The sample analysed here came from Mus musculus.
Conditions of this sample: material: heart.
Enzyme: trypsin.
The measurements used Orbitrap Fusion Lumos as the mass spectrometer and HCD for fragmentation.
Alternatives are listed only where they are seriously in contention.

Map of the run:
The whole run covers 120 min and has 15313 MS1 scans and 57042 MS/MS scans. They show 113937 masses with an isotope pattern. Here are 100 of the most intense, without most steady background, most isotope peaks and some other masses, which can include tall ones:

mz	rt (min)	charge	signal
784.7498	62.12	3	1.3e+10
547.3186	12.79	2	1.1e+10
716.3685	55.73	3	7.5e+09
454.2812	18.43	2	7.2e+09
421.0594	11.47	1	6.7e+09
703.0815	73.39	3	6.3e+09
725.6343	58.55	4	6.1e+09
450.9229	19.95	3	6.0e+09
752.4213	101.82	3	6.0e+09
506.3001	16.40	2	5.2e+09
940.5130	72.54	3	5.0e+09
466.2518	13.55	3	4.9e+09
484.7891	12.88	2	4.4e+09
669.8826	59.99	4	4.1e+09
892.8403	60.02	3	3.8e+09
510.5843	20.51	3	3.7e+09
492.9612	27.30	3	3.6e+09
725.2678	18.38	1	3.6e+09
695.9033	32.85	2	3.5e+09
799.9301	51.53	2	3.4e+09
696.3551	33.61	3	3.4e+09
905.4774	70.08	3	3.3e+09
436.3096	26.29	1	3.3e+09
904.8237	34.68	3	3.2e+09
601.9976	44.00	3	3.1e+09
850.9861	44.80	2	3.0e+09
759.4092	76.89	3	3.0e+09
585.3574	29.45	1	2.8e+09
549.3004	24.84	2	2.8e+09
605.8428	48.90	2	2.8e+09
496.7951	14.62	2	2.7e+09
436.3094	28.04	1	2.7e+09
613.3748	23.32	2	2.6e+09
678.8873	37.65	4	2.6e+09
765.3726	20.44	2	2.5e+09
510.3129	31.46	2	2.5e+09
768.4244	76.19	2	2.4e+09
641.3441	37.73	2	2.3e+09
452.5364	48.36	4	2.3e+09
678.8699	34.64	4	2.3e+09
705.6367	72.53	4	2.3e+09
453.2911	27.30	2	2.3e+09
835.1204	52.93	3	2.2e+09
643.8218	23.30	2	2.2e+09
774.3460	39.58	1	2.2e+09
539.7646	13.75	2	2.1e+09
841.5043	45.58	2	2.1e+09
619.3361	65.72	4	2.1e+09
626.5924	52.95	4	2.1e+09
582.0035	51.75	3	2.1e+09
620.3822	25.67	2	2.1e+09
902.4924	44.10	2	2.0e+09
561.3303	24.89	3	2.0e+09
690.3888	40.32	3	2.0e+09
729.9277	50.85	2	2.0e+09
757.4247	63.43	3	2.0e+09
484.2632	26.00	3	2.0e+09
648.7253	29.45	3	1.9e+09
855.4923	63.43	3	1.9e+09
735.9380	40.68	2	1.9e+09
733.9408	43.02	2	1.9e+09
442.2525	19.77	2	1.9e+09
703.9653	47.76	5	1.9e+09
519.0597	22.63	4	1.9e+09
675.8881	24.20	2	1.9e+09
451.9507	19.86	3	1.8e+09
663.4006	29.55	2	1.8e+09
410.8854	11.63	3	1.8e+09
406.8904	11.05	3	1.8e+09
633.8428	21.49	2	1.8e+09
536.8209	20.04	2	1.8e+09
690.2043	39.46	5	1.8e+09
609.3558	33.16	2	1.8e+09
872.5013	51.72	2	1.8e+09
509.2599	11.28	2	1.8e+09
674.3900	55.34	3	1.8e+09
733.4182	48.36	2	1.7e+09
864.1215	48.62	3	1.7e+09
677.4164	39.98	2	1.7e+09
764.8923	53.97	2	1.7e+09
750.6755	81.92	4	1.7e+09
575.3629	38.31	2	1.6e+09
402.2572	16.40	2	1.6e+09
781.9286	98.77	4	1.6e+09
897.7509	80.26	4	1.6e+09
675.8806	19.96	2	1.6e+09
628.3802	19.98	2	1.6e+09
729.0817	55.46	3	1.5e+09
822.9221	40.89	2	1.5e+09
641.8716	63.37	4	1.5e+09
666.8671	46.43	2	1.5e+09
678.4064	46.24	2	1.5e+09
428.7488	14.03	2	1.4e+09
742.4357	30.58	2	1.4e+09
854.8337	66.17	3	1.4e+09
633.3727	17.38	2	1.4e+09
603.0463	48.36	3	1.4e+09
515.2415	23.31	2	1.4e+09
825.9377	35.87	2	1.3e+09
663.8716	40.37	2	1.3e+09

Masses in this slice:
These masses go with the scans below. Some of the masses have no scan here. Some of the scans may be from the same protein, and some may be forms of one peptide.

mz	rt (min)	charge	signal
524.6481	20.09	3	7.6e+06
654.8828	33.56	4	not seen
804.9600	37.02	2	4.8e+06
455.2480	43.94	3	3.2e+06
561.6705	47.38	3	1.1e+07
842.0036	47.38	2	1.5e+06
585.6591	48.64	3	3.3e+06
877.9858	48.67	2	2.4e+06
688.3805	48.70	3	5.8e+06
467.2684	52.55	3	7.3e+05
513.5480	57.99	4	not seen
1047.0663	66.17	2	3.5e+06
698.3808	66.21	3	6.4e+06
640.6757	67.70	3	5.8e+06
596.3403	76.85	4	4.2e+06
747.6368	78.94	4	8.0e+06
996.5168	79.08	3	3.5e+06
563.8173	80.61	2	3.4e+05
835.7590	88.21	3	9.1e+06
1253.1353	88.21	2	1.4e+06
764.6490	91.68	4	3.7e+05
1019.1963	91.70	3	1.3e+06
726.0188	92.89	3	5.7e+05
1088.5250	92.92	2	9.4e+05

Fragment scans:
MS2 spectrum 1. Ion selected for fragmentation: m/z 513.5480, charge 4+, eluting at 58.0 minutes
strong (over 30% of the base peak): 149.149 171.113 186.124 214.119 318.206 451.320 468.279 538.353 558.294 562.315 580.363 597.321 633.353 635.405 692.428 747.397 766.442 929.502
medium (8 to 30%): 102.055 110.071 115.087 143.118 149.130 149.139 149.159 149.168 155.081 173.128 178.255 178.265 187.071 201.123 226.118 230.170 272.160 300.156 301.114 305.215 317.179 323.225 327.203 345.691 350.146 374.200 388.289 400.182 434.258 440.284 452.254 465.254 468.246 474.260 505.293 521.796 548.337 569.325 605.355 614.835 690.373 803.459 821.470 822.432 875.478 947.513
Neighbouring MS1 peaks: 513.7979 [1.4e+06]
Candidate: [+304.2071]-EAGAGGLSIAVEGPSK[+304.2071] - 0.99
From: Filamin-C (Flnc, Q8VHX6) (or a close relative)
Matched peaks:
102.06  immonium E
272.16  internal-SIA
300.16  internal-AVE
305.22  whole tag
318.21  y3++
434.26  b1
451.32  y1
505.29  b2
538.35  y2
562.32  b3
605.36  a4
633.35  b4
635.41  y3
690.37  b5
692.43  y4
747.40  b6
803.46  y5-H2O
821.47  y5
929.50  b8-H2O
947.51  b8

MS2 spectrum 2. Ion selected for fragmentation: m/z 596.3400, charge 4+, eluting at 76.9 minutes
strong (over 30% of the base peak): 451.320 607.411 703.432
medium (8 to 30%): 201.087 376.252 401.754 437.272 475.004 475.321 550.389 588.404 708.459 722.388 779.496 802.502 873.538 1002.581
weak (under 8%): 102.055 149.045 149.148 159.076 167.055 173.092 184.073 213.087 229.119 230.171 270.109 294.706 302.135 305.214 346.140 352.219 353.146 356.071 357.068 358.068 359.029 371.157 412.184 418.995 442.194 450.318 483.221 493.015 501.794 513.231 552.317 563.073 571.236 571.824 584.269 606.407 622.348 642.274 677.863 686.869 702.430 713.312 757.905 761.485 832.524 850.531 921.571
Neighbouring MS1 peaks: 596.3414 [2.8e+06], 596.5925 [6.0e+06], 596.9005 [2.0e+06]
Candidate: [+304.2071]-AVLDVAETGTEAAAATGVK[+304.2071] - 0.99
From: Serine protease inhibitor A3N (Serpina3n, Q91WP6)
Matched peaks:
102.06  immonium E
159.08  internal-TG
173.09  internal-AT
201.09  internal-AE
229.12  internal-LD
302.14  internal-AET
305.21  whole tag
376.25  b1
451.32  y1
475.32  b2
550.39  y2
588.40  b3
607.41  y3
703.43  b4
708.46  y4
761.49  y5-H2O
779.50  y5
802.50  b5
832.52  y6-H2O
850.53  y6
873.54  b6
921.57  y7
1002.58  b7

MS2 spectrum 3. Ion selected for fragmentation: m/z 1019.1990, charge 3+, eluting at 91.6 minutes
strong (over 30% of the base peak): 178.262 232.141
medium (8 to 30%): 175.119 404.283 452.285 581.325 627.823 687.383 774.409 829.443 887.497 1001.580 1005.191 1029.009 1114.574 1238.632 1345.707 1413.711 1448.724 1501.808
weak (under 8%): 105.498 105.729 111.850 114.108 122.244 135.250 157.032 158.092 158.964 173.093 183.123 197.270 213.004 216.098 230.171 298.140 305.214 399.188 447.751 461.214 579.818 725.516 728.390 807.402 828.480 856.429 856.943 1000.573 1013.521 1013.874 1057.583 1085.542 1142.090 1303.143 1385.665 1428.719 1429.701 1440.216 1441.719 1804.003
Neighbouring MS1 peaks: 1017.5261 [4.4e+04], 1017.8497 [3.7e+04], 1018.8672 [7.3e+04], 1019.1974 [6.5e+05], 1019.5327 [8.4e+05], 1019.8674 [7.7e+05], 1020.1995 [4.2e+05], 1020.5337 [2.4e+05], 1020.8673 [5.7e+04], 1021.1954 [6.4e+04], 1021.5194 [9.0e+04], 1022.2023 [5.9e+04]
Candidate: [+304.2071]-FEFTPGRDTAEGVSQELISAGLVDGR - 0.90
From: Serine/threonine-protein kinase OSR1 (Oxsr1, Q6P9R2)
Matched peaks:
158.09  y1-NH3
175.12  y1
216.10  internal-SAG
232.14  y2
305.21  whole tag
452.29  b1
581.33  b2
627.82  b8++
687.38  y7
728.39  b3
774.41  y8
829.44  b4
856.43  b13++
887.50  y9
1000.57  y10
1001.58  y10 isotope
1013.52  parent-NH3+++

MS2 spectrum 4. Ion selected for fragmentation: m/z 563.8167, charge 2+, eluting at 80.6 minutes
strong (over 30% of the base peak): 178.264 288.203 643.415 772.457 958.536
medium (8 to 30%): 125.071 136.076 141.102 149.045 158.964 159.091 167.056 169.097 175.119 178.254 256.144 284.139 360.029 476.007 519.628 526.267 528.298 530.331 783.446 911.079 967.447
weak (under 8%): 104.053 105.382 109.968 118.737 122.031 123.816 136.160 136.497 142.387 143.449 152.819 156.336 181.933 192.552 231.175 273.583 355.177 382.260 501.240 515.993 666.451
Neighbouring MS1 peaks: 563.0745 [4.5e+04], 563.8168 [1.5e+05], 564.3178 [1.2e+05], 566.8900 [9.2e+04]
Candidate: unassigned

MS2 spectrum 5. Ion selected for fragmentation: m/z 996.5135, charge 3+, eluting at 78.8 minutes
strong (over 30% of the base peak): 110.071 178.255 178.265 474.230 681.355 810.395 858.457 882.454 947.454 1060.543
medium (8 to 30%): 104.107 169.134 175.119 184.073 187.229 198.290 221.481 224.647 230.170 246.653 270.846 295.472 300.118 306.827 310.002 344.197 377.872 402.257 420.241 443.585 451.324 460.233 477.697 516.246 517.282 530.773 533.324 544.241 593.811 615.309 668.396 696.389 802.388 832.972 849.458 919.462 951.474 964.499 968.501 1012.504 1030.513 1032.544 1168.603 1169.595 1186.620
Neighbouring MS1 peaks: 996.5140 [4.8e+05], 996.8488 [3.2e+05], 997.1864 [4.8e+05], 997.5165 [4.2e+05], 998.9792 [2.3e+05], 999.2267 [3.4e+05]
Candidate: [+304.2071]-FNDEHIPDSPFVVPVASLSDDARR - 0.90
From: Filamin-C (Flnc, Q8VHX6)
Matched peaks:
110.07  immonium H
175.12  y1
300.12  internal-PDS
344.20  internal-PFV
402.26  y3
460.23  y8++
474.23  b5++
517.28  y4
530.77  b6++
544.24  internal-PDSPF
593.81  y11++
681.36  b3
802.39  b11++
810.40  b4
849.46  y16-H2O++
858.46  y16++
919.46  y8
947.45  b5
964.50  y18++
1032.54  a6
1060.54  b6
1168.60  y11-H2O
1169.60  y11-NH3
1186.62  y11

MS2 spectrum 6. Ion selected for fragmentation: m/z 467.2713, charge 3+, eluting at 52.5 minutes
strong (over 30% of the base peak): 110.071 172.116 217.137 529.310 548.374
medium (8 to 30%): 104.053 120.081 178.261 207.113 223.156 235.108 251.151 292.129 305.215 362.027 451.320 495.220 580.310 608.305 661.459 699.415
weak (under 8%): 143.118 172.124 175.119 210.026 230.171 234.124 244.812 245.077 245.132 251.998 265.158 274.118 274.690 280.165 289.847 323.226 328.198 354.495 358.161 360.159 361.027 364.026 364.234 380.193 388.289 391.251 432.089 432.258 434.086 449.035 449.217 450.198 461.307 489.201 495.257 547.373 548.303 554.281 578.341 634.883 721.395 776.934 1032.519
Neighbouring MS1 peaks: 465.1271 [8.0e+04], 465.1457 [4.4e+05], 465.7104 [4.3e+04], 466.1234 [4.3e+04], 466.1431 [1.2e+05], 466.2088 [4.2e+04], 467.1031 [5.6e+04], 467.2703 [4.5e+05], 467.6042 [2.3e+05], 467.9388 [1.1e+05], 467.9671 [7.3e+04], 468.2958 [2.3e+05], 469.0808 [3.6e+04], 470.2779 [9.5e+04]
Candidate: MIDELHLPK[+304.2071] - 0.99
From: Serine protease inhibitor A3N (Serpina3n, Q91WP6)
Matched peaks:
104.05  immonium M
110.07  immonium H
217.14  a2
245.13  b2
274.69  y2++
305.22  whole tag
358.16  internal-IDE
360.16  b3
364.23  internal-LHL
380.19  internal-ELH
391.25  y4-NH3++
451.32  y1
489.20  b4
495.22  internal-DELH
548.37  y2
578.34  y7++
634.88  y8++
661.46  y3

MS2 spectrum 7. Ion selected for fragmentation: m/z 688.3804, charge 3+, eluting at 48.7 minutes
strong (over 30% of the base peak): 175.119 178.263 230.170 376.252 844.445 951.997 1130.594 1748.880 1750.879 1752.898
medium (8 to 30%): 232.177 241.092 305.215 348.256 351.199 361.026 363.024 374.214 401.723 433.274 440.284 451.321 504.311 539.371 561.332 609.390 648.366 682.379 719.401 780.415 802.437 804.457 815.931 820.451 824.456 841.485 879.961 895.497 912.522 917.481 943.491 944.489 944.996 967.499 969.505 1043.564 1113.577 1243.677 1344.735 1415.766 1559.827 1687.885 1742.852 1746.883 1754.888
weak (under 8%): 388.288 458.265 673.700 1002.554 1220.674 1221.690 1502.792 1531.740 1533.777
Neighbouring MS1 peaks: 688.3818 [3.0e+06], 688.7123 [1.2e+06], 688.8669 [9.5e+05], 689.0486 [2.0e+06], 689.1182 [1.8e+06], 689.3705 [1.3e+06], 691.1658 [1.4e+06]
Candidate: [+304.2071]-ITEGDLSQLTASIRAPS - 0.98
From: Filamin-C (Flnc, Q8VHX6)
Matched peaks:
305.22  whole tag
351.20  y7++
401.72  y8++
458.27  y9++
682.38  parent-H2O+++
802.44  y8
820.45  b5
895.50  b14++
1002.55  b7-H2O
1043.56  y10
1113.58  y11-NH3
1130.59  y11
1243.68  y12
1344.74  b10-H2O
1415.77  y14
1502.79  b12-H2O

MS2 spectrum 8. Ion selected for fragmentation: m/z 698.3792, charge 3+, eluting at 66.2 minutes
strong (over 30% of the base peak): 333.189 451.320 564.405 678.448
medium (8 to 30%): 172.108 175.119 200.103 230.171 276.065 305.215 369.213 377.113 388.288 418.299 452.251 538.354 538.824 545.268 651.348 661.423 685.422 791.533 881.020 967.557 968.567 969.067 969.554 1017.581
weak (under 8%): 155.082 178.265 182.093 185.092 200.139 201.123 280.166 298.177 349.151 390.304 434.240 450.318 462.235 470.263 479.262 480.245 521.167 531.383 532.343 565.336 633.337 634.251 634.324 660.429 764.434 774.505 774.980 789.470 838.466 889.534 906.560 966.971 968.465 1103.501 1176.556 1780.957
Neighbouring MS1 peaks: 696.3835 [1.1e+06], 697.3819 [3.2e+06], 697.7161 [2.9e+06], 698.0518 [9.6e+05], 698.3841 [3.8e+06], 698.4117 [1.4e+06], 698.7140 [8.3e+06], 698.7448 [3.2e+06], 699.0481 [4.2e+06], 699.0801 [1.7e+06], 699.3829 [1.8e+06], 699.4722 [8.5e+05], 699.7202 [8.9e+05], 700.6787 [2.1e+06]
Candidate: QAPSIATIGSTC[+57.0215]DLNLK[+304.2071] - 0.90
From: Filamin-C (Flnc, Q8VHX6)
Matched peaks:
172.11  a2
182.09  b2-H2O
200.10  b2
280.17  internal-PSI-H2O
298.18  internal-PSI
305.22  whole tag
369.21  internal-APSI
377.11  internal-TC[+57.0215]D
451.32  y1
470.26  internal-PSIAT
479.26  b5-H2O
480.25  b5-NH3
564.41  y2
651.35  b7-H2O
661.42  y3-NH3
678.45  y3
764.43  b8-H2O
774.51  y4-NH3
791.53  y4
889.53  y5-NH3
906.56  y5

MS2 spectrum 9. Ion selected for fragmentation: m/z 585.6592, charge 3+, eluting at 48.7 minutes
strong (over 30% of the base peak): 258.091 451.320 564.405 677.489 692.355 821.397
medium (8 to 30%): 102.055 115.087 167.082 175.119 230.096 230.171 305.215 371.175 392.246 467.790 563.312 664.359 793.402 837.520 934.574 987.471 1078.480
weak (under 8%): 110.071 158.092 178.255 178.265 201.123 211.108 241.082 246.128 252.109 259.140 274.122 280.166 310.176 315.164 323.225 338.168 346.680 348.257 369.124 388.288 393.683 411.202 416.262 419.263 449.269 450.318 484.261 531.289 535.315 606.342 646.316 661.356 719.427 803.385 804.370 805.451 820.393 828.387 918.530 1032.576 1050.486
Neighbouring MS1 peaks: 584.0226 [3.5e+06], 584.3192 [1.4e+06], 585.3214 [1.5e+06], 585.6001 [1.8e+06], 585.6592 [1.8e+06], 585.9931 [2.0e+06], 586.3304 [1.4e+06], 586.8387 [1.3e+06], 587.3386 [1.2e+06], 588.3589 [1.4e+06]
Candidate: [+304.2071]-SGNEEPC[+57.0215]LLK[+304.2071] - 0.99
From: Filamin-C (Flnc, Q8VHX6)
Matched peaks:
102.06  immonium E
230.10  internal-PC[+57.0215]-CO
246.13  internal-C[+57.0215]L-CO
258.09  internal-PC[+57.0215]
274.12  internal-C[+57.0215]L
305.22  whole tag
371.18  internal-PC[+57.0215]L
392.25  b1
419.26  y4++
449.27  b2
451.32  y1
467.79  y5++
484.26  internal-PC[+57.0215]LL
535.32  a3
563.31  b3
564.41  y2
664.36  a4
677.49  y3
692.36  b4
793.40  a5
803.39  b5-H2O
804.37  b5-NH3
821.40  b5
837.52  y4
934.57  y5
1050.49  a7
1078.48  b7

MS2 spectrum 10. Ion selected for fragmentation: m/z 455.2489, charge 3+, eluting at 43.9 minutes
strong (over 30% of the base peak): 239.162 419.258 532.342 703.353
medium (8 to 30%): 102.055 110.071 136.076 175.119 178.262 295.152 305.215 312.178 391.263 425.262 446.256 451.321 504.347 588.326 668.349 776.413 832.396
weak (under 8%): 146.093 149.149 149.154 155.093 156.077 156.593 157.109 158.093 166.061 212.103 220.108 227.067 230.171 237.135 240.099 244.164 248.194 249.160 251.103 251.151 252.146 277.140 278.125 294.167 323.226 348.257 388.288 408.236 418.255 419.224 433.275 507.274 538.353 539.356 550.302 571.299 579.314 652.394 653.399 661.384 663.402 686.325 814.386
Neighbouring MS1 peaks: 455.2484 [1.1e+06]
Candidate: [+304.2071]-NIEDYIHR - 0.99
From: Probable ATP-dependent RNA helicase DDX23 (Ddx23, D3Z0M9)
Matched peaks:
102.06  immonium E
110.07  immonium H
136.08  immonium Y
156.59  y2++
157.11  y1-H2O
158.09  y1-NH3
175.12  y1
251.15  internal-IH
294.17  y2-H2O
295.15  y2-NH3
305.22  whole tag
312.18  y2
391.26  a1
408.24  y3-NH3
419.26  b1
425.26  y3
504.35  a2
532.34  b2
571.30  y4-NH3
588.33  y4
661.38  b3
686.33  y5-NH3
703.35  y5
776.41  b4
814.39  y6-H2O
832.40  y6

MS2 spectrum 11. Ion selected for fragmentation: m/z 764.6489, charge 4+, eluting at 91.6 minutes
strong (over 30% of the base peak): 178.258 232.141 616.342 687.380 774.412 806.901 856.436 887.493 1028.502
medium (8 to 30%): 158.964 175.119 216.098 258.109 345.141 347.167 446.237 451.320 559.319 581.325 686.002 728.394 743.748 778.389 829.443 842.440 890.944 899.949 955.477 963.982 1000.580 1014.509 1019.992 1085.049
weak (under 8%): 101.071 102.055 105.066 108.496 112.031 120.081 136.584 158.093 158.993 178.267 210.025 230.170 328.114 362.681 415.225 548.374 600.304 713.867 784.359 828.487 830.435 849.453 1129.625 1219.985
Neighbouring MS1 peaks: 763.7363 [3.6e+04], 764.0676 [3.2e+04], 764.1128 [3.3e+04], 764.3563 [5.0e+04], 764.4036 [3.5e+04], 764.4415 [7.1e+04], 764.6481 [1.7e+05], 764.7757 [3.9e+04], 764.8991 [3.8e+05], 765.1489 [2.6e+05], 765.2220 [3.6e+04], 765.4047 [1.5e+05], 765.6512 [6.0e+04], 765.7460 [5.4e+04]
The same neutral mass as scan 3, at another charge and at about the same time. The peaks in common include that scan's b4, b13++, y1, y2, y7, y8, y9 and y10.
Candidate: [+304.2071]-FEFTPGRDTAEGVSQELISAGLVDGR - 0.99
From: Serine/threonine-protein kinase OSR1 (Oxsr1, Q6P9R2)
Matched peaks:
101.07  immonium Q
102.06  immonium E
120.08  immonium F
158.09  y1-NH3
175.12  y1
216.10  internal-SQ
232.14  y2
258.11  internal-QE
345.14  internal-SQE
347.17  y3
446.24  y4
559.32  y5
581.33  b2
616.34  y6
687.38  y7
713.87  b10++
728.39  b3
774.41  y8
778.39  b11++
806.90  b12++
829.44  b4
842.44  y17-NH3++
856.44  b13++
887.49  y9
890.94  b14-H2O++
899.95  b14++
963.98  b15++
1000.58  y10
1019.99  b16-NH3++
1028.50  b16++
1085.05  b17++
1129.63  y11

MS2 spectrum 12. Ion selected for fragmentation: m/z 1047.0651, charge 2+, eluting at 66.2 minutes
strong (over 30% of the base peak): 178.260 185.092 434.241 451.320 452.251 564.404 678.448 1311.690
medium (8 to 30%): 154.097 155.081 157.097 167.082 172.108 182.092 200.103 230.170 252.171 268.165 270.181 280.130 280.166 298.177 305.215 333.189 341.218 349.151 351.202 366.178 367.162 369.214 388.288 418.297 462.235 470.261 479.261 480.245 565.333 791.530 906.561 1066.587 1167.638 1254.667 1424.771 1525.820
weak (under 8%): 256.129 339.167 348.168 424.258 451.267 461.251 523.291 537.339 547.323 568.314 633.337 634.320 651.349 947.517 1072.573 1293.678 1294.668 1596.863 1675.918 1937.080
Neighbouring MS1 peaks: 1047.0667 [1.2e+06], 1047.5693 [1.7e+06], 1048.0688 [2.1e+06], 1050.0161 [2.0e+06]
The same neutral mass as scan 8, at another charge and at about the same time. Shared peaks include that scan's b2, y1, y2, y3, y4 and y5.
Candidate: QAPSIATIGSTC[+57.0215]DLNLK[+304.2071] - 0.99
From: Filamin-C (Flnc, Q8VHX6)
Matched peaks:
157.10  internal-PS-CO
167.08  internal-PS-H2O
172.11  a2
182.09  b2-H2O
185.09  internal-PS
200.10  b2
256.13  internal-APS
280.13  b3-NH3
280.17  internal-PSI-H2O
298.18  internal-PSI
305.22  whole tag
341.22  internal-LNL
366.18  b4-H2O
367.16  b4-NH3
369.21  internal-APSI
451.32  y1
470.26  internal-PSIAT
479.26  b5-H2O
480.25  b5-NH3
564.40  y2
568.31  b6
651.35  b7-H2O
678.45  y3
791.53  y4
906.56  y5
947.52  y15++
1066.59  y6
1167.64  y7
1254.67  y8
1293.68  y9-H2O
1294.67  y9-NH3
1311.69  y9
1424.77  y10
1525.82  y11
1596.86  y12

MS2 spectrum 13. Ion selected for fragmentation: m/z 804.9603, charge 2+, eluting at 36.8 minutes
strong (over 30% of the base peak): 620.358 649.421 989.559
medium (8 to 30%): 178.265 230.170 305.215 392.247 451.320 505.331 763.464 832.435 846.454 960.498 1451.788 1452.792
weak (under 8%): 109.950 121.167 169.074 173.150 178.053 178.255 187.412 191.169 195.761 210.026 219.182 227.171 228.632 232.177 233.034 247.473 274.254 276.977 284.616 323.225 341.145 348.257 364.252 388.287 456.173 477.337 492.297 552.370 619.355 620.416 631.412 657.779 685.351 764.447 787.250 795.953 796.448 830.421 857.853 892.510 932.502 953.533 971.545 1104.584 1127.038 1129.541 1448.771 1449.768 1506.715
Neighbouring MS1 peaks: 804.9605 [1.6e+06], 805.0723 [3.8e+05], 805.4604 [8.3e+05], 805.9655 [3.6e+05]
Candidate: [+304.2071]-SLDPEQPSK[+304.2071] - 0.60; or [+304.2071]-SLDEPQPSK[+304.2071] - 0.15
The peaks leave doubt about the order of one residue pair.
Matched peaks for the leading candidate:
305.22  whole tag
364.25  a1
392.25  b1
451.32  y1
477.34  a2
505.33  b2
620.36  b3
763.46  y4
795.95  parent-H2O++
796.45  parent-NH3++
846.45  b5
892.51  y5
971.55  y6-H2O
989.56  y6
1104.58  y7

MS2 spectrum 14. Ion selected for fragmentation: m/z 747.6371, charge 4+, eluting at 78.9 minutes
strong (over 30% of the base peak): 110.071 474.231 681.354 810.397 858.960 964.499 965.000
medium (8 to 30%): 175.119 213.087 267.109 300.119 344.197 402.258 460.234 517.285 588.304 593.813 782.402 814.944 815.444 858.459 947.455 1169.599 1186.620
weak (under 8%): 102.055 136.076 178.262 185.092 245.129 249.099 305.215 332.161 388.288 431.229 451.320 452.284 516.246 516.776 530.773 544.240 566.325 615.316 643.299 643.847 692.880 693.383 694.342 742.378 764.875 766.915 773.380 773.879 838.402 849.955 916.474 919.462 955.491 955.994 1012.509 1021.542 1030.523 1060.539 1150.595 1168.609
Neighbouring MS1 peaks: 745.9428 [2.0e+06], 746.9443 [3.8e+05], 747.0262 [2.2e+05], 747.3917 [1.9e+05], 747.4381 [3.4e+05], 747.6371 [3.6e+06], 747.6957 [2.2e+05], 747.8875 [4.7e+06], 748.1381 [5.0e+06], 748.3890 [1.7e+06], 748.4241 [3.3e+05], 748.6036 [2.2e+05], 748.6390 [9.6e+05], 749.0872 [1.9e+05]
The same neutral mass as scan 5, in a different charge state and at about the same time. Shared peaks include scan 5's y3, y4, y8, y8++, y11, y11++, y16++ and y18++.
Candidate: [+304.2071]-FNDEHIPDSPFVVPVASLSDDARR - 0.99
From: Filamin-C (Flnc, Q8VHX6)
Matched peaks:
102.06  immonium E
110.07  immonium H
175.12  y1
185.09  internal-SP
213.09  internal-PD
245.13  internal-PF
249.10  internal-EH-H2O
267.11  internal-EH
300.12  internal-PDS
305.22  whole tag
332.16  internal-SPF
344.20  internal-PFV
402.26  y3
431.23  internal-SPFV
452.28  b1
460.23  y8++
474.23  b5++
517.29  y4
530.77  b6++
544.24  internal-PDSPF
566.33  b2
593.81  y11++
681.35  b3
692.88  y13++
693.38  y13++ isotope
782.40  a4
810.40  b4
814.94  y15++
815.44  y15++ isotope
858.46  y16++
858.96  y16++ isotope
919.46  y8
947.46  b5
955.49  y18-H2O++
955.99  y18-NH3++
964.50  y18++
1060.54  b6
1168.61  y11-H2O
1169.60  y11-NH3
1186.62  y11

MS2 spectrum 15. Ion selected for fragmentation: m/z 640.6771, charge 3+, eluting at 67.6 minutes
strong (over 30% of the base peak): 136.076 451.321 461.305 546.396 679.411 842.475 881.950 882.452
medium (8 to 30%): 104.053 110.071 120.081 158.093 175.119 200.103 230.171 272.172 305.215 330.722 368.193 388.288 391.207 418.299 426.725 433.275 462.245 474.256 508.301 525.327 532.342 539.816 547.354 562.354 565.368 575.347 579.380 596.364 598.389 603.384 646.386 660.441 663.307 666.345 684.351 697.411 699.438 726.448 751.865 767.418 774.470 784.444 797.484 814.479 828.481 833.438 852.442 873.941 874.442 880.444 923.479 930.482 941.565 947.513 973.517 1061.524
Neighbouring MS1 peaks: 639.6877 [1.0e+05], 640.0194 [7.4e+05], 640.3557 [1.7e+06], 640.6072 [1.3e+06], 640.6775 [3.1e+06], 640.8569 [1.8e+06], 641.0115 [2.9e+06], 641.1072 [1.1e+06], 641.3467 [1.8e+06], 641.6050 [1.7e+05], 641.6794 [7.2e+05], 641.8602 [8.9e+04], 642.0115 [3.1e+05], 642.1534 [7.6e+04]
Candidate: [+304.2071]-LFNYMYSTAPRPR - 0.99
From: [Pyruvate dehydrogenase (acetyl-transferring)] kinase isozyme 1, mitochondrial (Pdk1, Q8BFP9)
Matched peaks:
104.05  immonium M
120.08  immonium F
136.08  immonium Y
158.09  y1-NH3
175.12  y1
272.17  y2
305.22  whole tag
418.30  b1
474.26  y8++
508.30  y4-NH3
525.33  y4
547.35  b2-H2O
565.37  b2
596.36  y5
679.41  b3
697.41  y6
751.87  y12++
767.42  y7-NH3
784.44  y7
814.48  a4
842.48  b4
930.48  y8-NH3
947.51  y8
973.52  b5
1061.52  y9-NH3

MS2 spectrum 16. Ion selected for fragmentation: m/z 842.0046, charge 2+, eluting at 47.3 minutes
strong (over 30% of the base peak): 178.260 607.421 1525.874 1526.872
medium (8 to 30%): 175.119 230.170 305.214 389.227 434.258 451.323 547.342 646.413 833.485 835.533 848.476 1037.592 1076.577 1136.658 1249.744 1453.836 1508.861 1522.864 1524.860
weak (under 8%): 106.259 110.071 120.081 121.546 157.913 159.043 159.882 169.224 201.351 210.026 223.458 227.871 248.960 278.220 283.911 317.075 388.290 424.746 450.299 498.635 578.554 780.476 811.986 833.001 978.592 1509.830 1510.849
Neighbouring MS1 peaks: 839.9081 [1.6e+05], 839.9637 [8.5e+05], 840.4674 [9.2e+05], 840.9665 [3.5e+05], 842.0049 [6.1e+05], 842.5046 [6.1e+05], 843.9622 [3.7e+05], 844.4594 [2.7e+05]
Candidate: [+304.2071]-ELVSDLDK[+304.2071]R - 0.99
From: Serine protease inhibitor A3N (Serpina3n, Q91WP6)
Matched peaks:
175.12  y1
305.21  whole tag
434.26  b1
547.34  b2
607.42  y2
646.41  b3
833.00  parent-H2O++
833.49  parent-NH3++
835.53  y4
848.48  b5
1037.59  y6
1076.58  b7
1136.66  y7
1249.74  y8

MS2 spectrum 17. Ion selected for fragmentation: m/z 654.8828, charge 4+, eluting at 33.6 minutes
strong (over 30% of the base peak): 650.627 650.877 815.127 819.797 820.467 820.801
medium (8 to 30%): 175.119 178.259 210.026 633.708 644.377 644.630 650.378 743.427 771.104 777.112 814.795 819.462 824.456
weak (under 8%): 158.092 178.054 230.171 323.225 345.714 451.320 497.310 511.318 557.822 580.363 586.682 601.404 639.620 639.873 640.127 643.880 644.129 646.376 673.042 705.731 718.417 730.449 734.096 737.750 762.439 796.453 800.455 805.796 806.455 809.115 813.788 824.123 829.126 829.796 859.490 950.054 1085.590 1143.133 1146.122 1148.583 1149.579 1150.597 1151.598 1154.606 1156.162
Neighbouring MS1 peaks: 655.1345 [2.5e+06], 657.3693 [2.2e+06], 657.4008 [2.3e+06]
Candidate: [+304.2071]-QREPQK[+304.2071]RPEEEVLTLR - 0.99
From: Eukaryotic translation initiation factor 5B (Eif5b, Q05D44)
Matched peaks:
158.09  y1-NH3
175.12  y1
511.32  b7+++
586.68  b9+++
601.40  y5
633.71  y13+++
650.38  parent-H2O++++
650.63  parent-NH3++++
650.88  parent-NH3++++ isotope
705.73  b12+++
718.42  b3
730.45  y6
743.43  b13+++
777.11  b14+++
814.80  b15+++
815.13  b15+++ isotope
859.49  y7
950.05  y13++
1085.59  y9
1156.16  b14-H2O++

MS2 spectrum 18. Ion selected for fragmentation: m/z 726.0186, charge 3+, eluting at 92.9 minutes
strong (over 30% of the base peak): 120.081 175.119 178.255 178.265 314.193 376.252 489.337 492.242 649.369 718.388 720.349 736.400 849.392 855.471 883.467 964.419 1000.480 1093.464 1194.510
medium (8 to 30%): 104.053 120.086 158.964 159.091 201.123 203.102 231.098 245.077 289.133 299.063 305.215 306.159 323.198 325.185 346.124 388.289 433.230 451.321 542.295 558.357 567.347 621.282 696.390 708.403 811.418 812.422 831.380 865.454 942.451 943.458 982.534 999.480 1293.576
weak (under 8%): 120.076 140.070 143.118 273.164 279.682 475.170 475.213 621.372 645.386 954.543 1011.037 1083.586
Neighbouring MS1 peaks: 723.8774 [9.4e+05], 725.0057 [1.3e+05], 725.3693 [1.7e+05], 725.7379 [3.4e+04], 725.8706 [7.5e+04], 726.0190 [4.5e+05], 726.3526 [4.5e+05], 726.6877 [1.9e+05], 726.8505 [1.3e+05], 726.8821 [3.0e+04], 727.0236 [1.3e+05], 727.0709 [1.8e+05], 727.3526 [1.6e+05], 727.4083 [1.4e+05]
Candidate: [+304.2071]-ALC[+57.0215]SFVTEDEVEWMR - 0.99
From: Small ribosomal subunit protein uS9m (Mrps9, Q9D7N3)
Matched peaks:
104.05  immonium M
120.08  immonium F
159.09  immonium W
175.12  y1
201.12  internal-VT
203.10  internal-TE-CO
231.10  internal-TE
245.08  internal-ED
289.13  y2-NH3
305.22  whole tag
306.16  y2
346.12  internal-TED
376.25  b1
475.17  internal-TEDE
475.21  y3-NH3
489.34  b2
492.24  y3
621.28  y4
621.37  a3
649.37  b3
708.40  a4
718.39  b4-H2O
720.35  y5
736.40  b4
831.38  y6-H2O
849.39  y6
855.47  a5
865.45  b5-H2O
883.47  b5
954.54  a6
964.42  y7
982.53  b6
1083.59  b7
1093.46  y8
1194.51  y9
1293.58  y10

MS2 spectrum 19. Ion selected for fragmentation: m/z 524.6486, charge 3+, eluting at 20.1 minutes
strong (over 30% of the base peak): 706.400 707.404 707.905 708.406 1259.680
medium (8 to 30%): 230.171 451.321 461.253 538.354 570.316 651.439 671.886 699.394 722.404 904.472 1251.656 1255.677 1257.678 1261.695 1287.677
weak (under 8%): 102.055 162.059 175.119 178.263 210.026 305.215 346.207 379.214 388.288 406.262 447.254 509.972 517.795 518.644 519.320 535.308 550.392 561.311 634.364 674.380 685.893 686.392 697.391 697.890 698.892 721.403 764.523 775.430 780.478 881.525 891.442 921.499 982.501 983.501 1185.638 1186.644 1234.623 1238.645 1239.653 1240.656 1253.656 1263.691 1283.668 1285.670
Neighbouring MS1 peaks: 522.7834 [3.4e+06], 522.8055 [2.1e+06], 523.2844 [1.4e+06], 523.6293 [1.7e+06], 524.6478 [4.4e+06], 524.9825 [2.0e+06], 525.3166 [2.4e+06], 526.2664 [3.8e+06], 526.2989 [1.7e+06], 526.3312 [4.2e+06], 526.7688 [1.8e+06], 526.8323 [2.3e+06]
Candidate: [+304.2071]-TERTEISK[+304.2071] - 0.99
From: Filamin-C (Flnc, Q8VHX6)
Matched peaks:
102.06  immonium E
305.22  whole tag
346.21  b3++
406.26  b1
451.32  y1
461.25  b5++
517.80  b6++
518.64  parent-H2O+++
519.32  y6++
535.31  b2
538.35  y2
561.31  b7++
651.44  y3
674.38  b3-NH3
775.43  b4-NH3
780.48  y4
881.53  y5
904.47  b5-NH3
921.50  b5

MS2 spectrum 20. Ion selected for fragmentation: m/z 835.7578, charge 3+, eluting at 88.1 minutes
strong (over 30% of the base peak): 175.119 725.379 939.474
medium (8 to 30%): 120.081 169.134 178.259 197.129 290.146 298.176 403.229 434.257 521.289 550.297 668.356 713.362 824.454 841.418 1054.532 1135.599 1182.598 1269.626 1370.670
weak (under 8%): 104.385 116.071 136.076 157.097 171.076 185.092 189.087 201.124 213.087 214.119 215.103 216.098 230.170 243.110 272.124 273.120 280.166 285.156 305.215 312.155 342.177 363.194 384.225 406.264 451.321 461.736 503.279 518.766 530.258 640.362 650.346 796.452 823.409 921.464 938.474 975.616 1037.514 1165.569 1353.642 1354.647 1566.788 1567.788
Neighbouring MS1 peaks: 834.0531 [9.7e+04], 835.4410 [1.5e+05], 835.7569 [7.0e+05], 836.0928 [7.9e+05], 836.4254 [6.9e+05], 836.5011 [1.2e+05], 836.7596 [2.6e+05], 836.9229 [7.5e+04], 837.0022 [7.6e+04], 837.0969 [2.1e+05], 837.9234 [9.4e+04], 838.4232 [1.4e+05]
Candidate: [+304.2071]-ESFGVDPVTSQNVQYFLDR - 0.99
From: [Pyruvate dehydrogenase (acetyl-transferring)] kinase isozyme 1, mitochondrial (Pdk1, Q8BFP9)
Matched peaks:
120.08  immonium F
136.08  immonium Y
157.10  internal-GV
169.13  internal-PV-CO
171.08  internal-TS-H2O
175.12  y1
185.09  internal-DP-CO
189.09  internal-TS
197.13  internal-PV
201.12  internal-VT
213.09  internal-DP
214.12  internal-NV
215.10  internal-VD
216.10  internal-SQ
243.11  internal-QN
272.12  internal-GVD
273.12  y2-NH3
280.17  internal-PVT-H2O
290.15  y2
298.18  internal-PVT
305.22  whole tag
312.16  internal-VDP
342.18  internal-QNV
403.23  y3
406.26  a1
434.26  b1
503.28  b2-H2O
518.77  y8-H2O++
521.29  b2
550.30  y4
640.36  a3
650.35  b3-H2O
668.36  b3
713.36  y5
725.38  b4
796.45  a5
823.41  y6-H2O
824.45  b5
841.42  y6
921.46  b6-H2O
939.47  b6
1037.51  y8-NH3
1054.53  y8
1135.60  b8
1165.57  y9-NH3
1182.60  y9
1269.63  y10
1353.64  y11-NH3
1354.65  y11-NH3 isotope
1370.67  y11
1566.79  y13
1567.79  y13 isotope

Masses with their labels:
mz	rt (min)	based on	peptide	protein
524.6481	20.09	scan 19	[+304.2071]-TERTEISK[+304.2071]	Flnc
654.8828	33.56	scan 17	[+304.2071]-QREPQK[+304.2071]RPEEEVLTLR	Eif5b
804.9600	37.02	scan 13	[+304.2071]-SLDPEQPSK[+304.2071] (uncertain)	-
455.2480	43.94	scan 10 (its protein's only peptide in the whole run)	[+304.2071]-NIEDYIHR	Ddx23 (rests on one peptide)
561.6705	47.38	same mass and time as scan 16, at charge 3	[+304.2071]-ELVSDLDK[+304.2071]R	Serpina3n
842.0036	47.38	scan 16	[+304.2071]-ELVSDLDK[+304.2071]R	Serpina3n
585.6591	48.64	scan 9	[+304.2071]-SGNEEPC[+57.0215]LLK[+304.2071]	Flnc
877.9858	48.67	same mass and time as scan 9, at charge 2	[+304.2071]-SGNEEPC[+57.0215]LLK[+304.2071]	Flnc
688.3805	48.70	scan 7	[+304.2071]-ITEGDLSQLTASIRAPS	Flnc
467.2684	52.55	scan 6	MIDELHLPK[+304.2071]	Serpina3n
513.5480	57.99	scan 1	[+304.2071]-EAGAGGLSIAVEGPSK[+304.2071]	Flnc (or a close relative)
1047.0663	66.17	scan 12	QAPSIATIGSTC[+57.0215]DLNLK[+304.2071]	Flnc
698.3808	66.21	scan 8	QAPSIATIGSTC[+57.0215]DLNLK[+304.2071]	Flnc
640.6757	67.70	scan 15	[+304.2071]-LFNYMYSTAPRPR	Pdk1
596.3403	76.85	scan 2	[+304.2071]-AVLDVAETGTEAAAATGVK[+304.2071]	Serpina3n
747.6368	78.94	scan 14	[+304.2071]-FNDEHIPDSPFVVPVASLSDDARR	Flnc
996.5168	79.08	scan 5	[+304.2071]-FNDEHIPDSPFVVPVASLSDDARR	Flnc
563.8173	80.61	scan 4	unlabelled	-
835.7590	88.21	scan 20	[+304.2071]-ESFGVDPVTSQNVQYFLDR	Pdk1
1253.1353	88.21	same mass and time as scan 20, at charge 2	[+304.2071]-ESFGVDPVTSQNVQYFLDR	Pdk1
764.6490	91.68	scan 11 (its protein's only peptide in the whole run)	[+304.2071]-FEFTPGRDTAEGVSQELISAGLVDGR	Oxsr1 (rests on one peptide)
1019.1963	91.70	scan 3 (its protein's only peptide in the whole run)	[+304.2071]-FEFTPGRDTAEGVSQELISAGLVDGR	Oxsr1 (rests on one peptide)
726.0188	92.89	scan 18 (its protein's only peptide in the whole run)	[+304.2071]-ALC[+57.0215]SFVTEDEVEWMR	Mrps9 (rests on one peptide)
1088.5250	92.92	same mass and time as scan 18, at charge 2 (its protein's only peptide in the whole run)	[+304.2071]-ALC[+57.0215]SFVTEDEVEWMR	Mrps9 (rests on one peptide)

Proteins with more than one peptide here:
- Scans 1, 5, 7, 8, 9, 12, 14 and 19: 6 peptides of Filamin-C (Flnc, Q8VHX6). These scans cover residues 1970-1995, 2144-2160, 2189-2196, 2342-2357 and 2388-2411 of its 2726 residues. 1 of the peptides could also come from a close relative.
- Scans 2, 6 and 16: 3 peptides of Serine protease inhibitor A3N (Serpina3n, Q91WP6). These scans cover residues 192-200, 305-313 and 359-377 of its 418 residues.
- Scans 15 and 20: 2 peptides of [Pyruvate dehydrogenase (acetyl-transferring)] kinase isozyme 1, mitochondrial (Pdk1, Q8BFP9). These scans cover residues 165-183 and 329-341 of its 434 residues.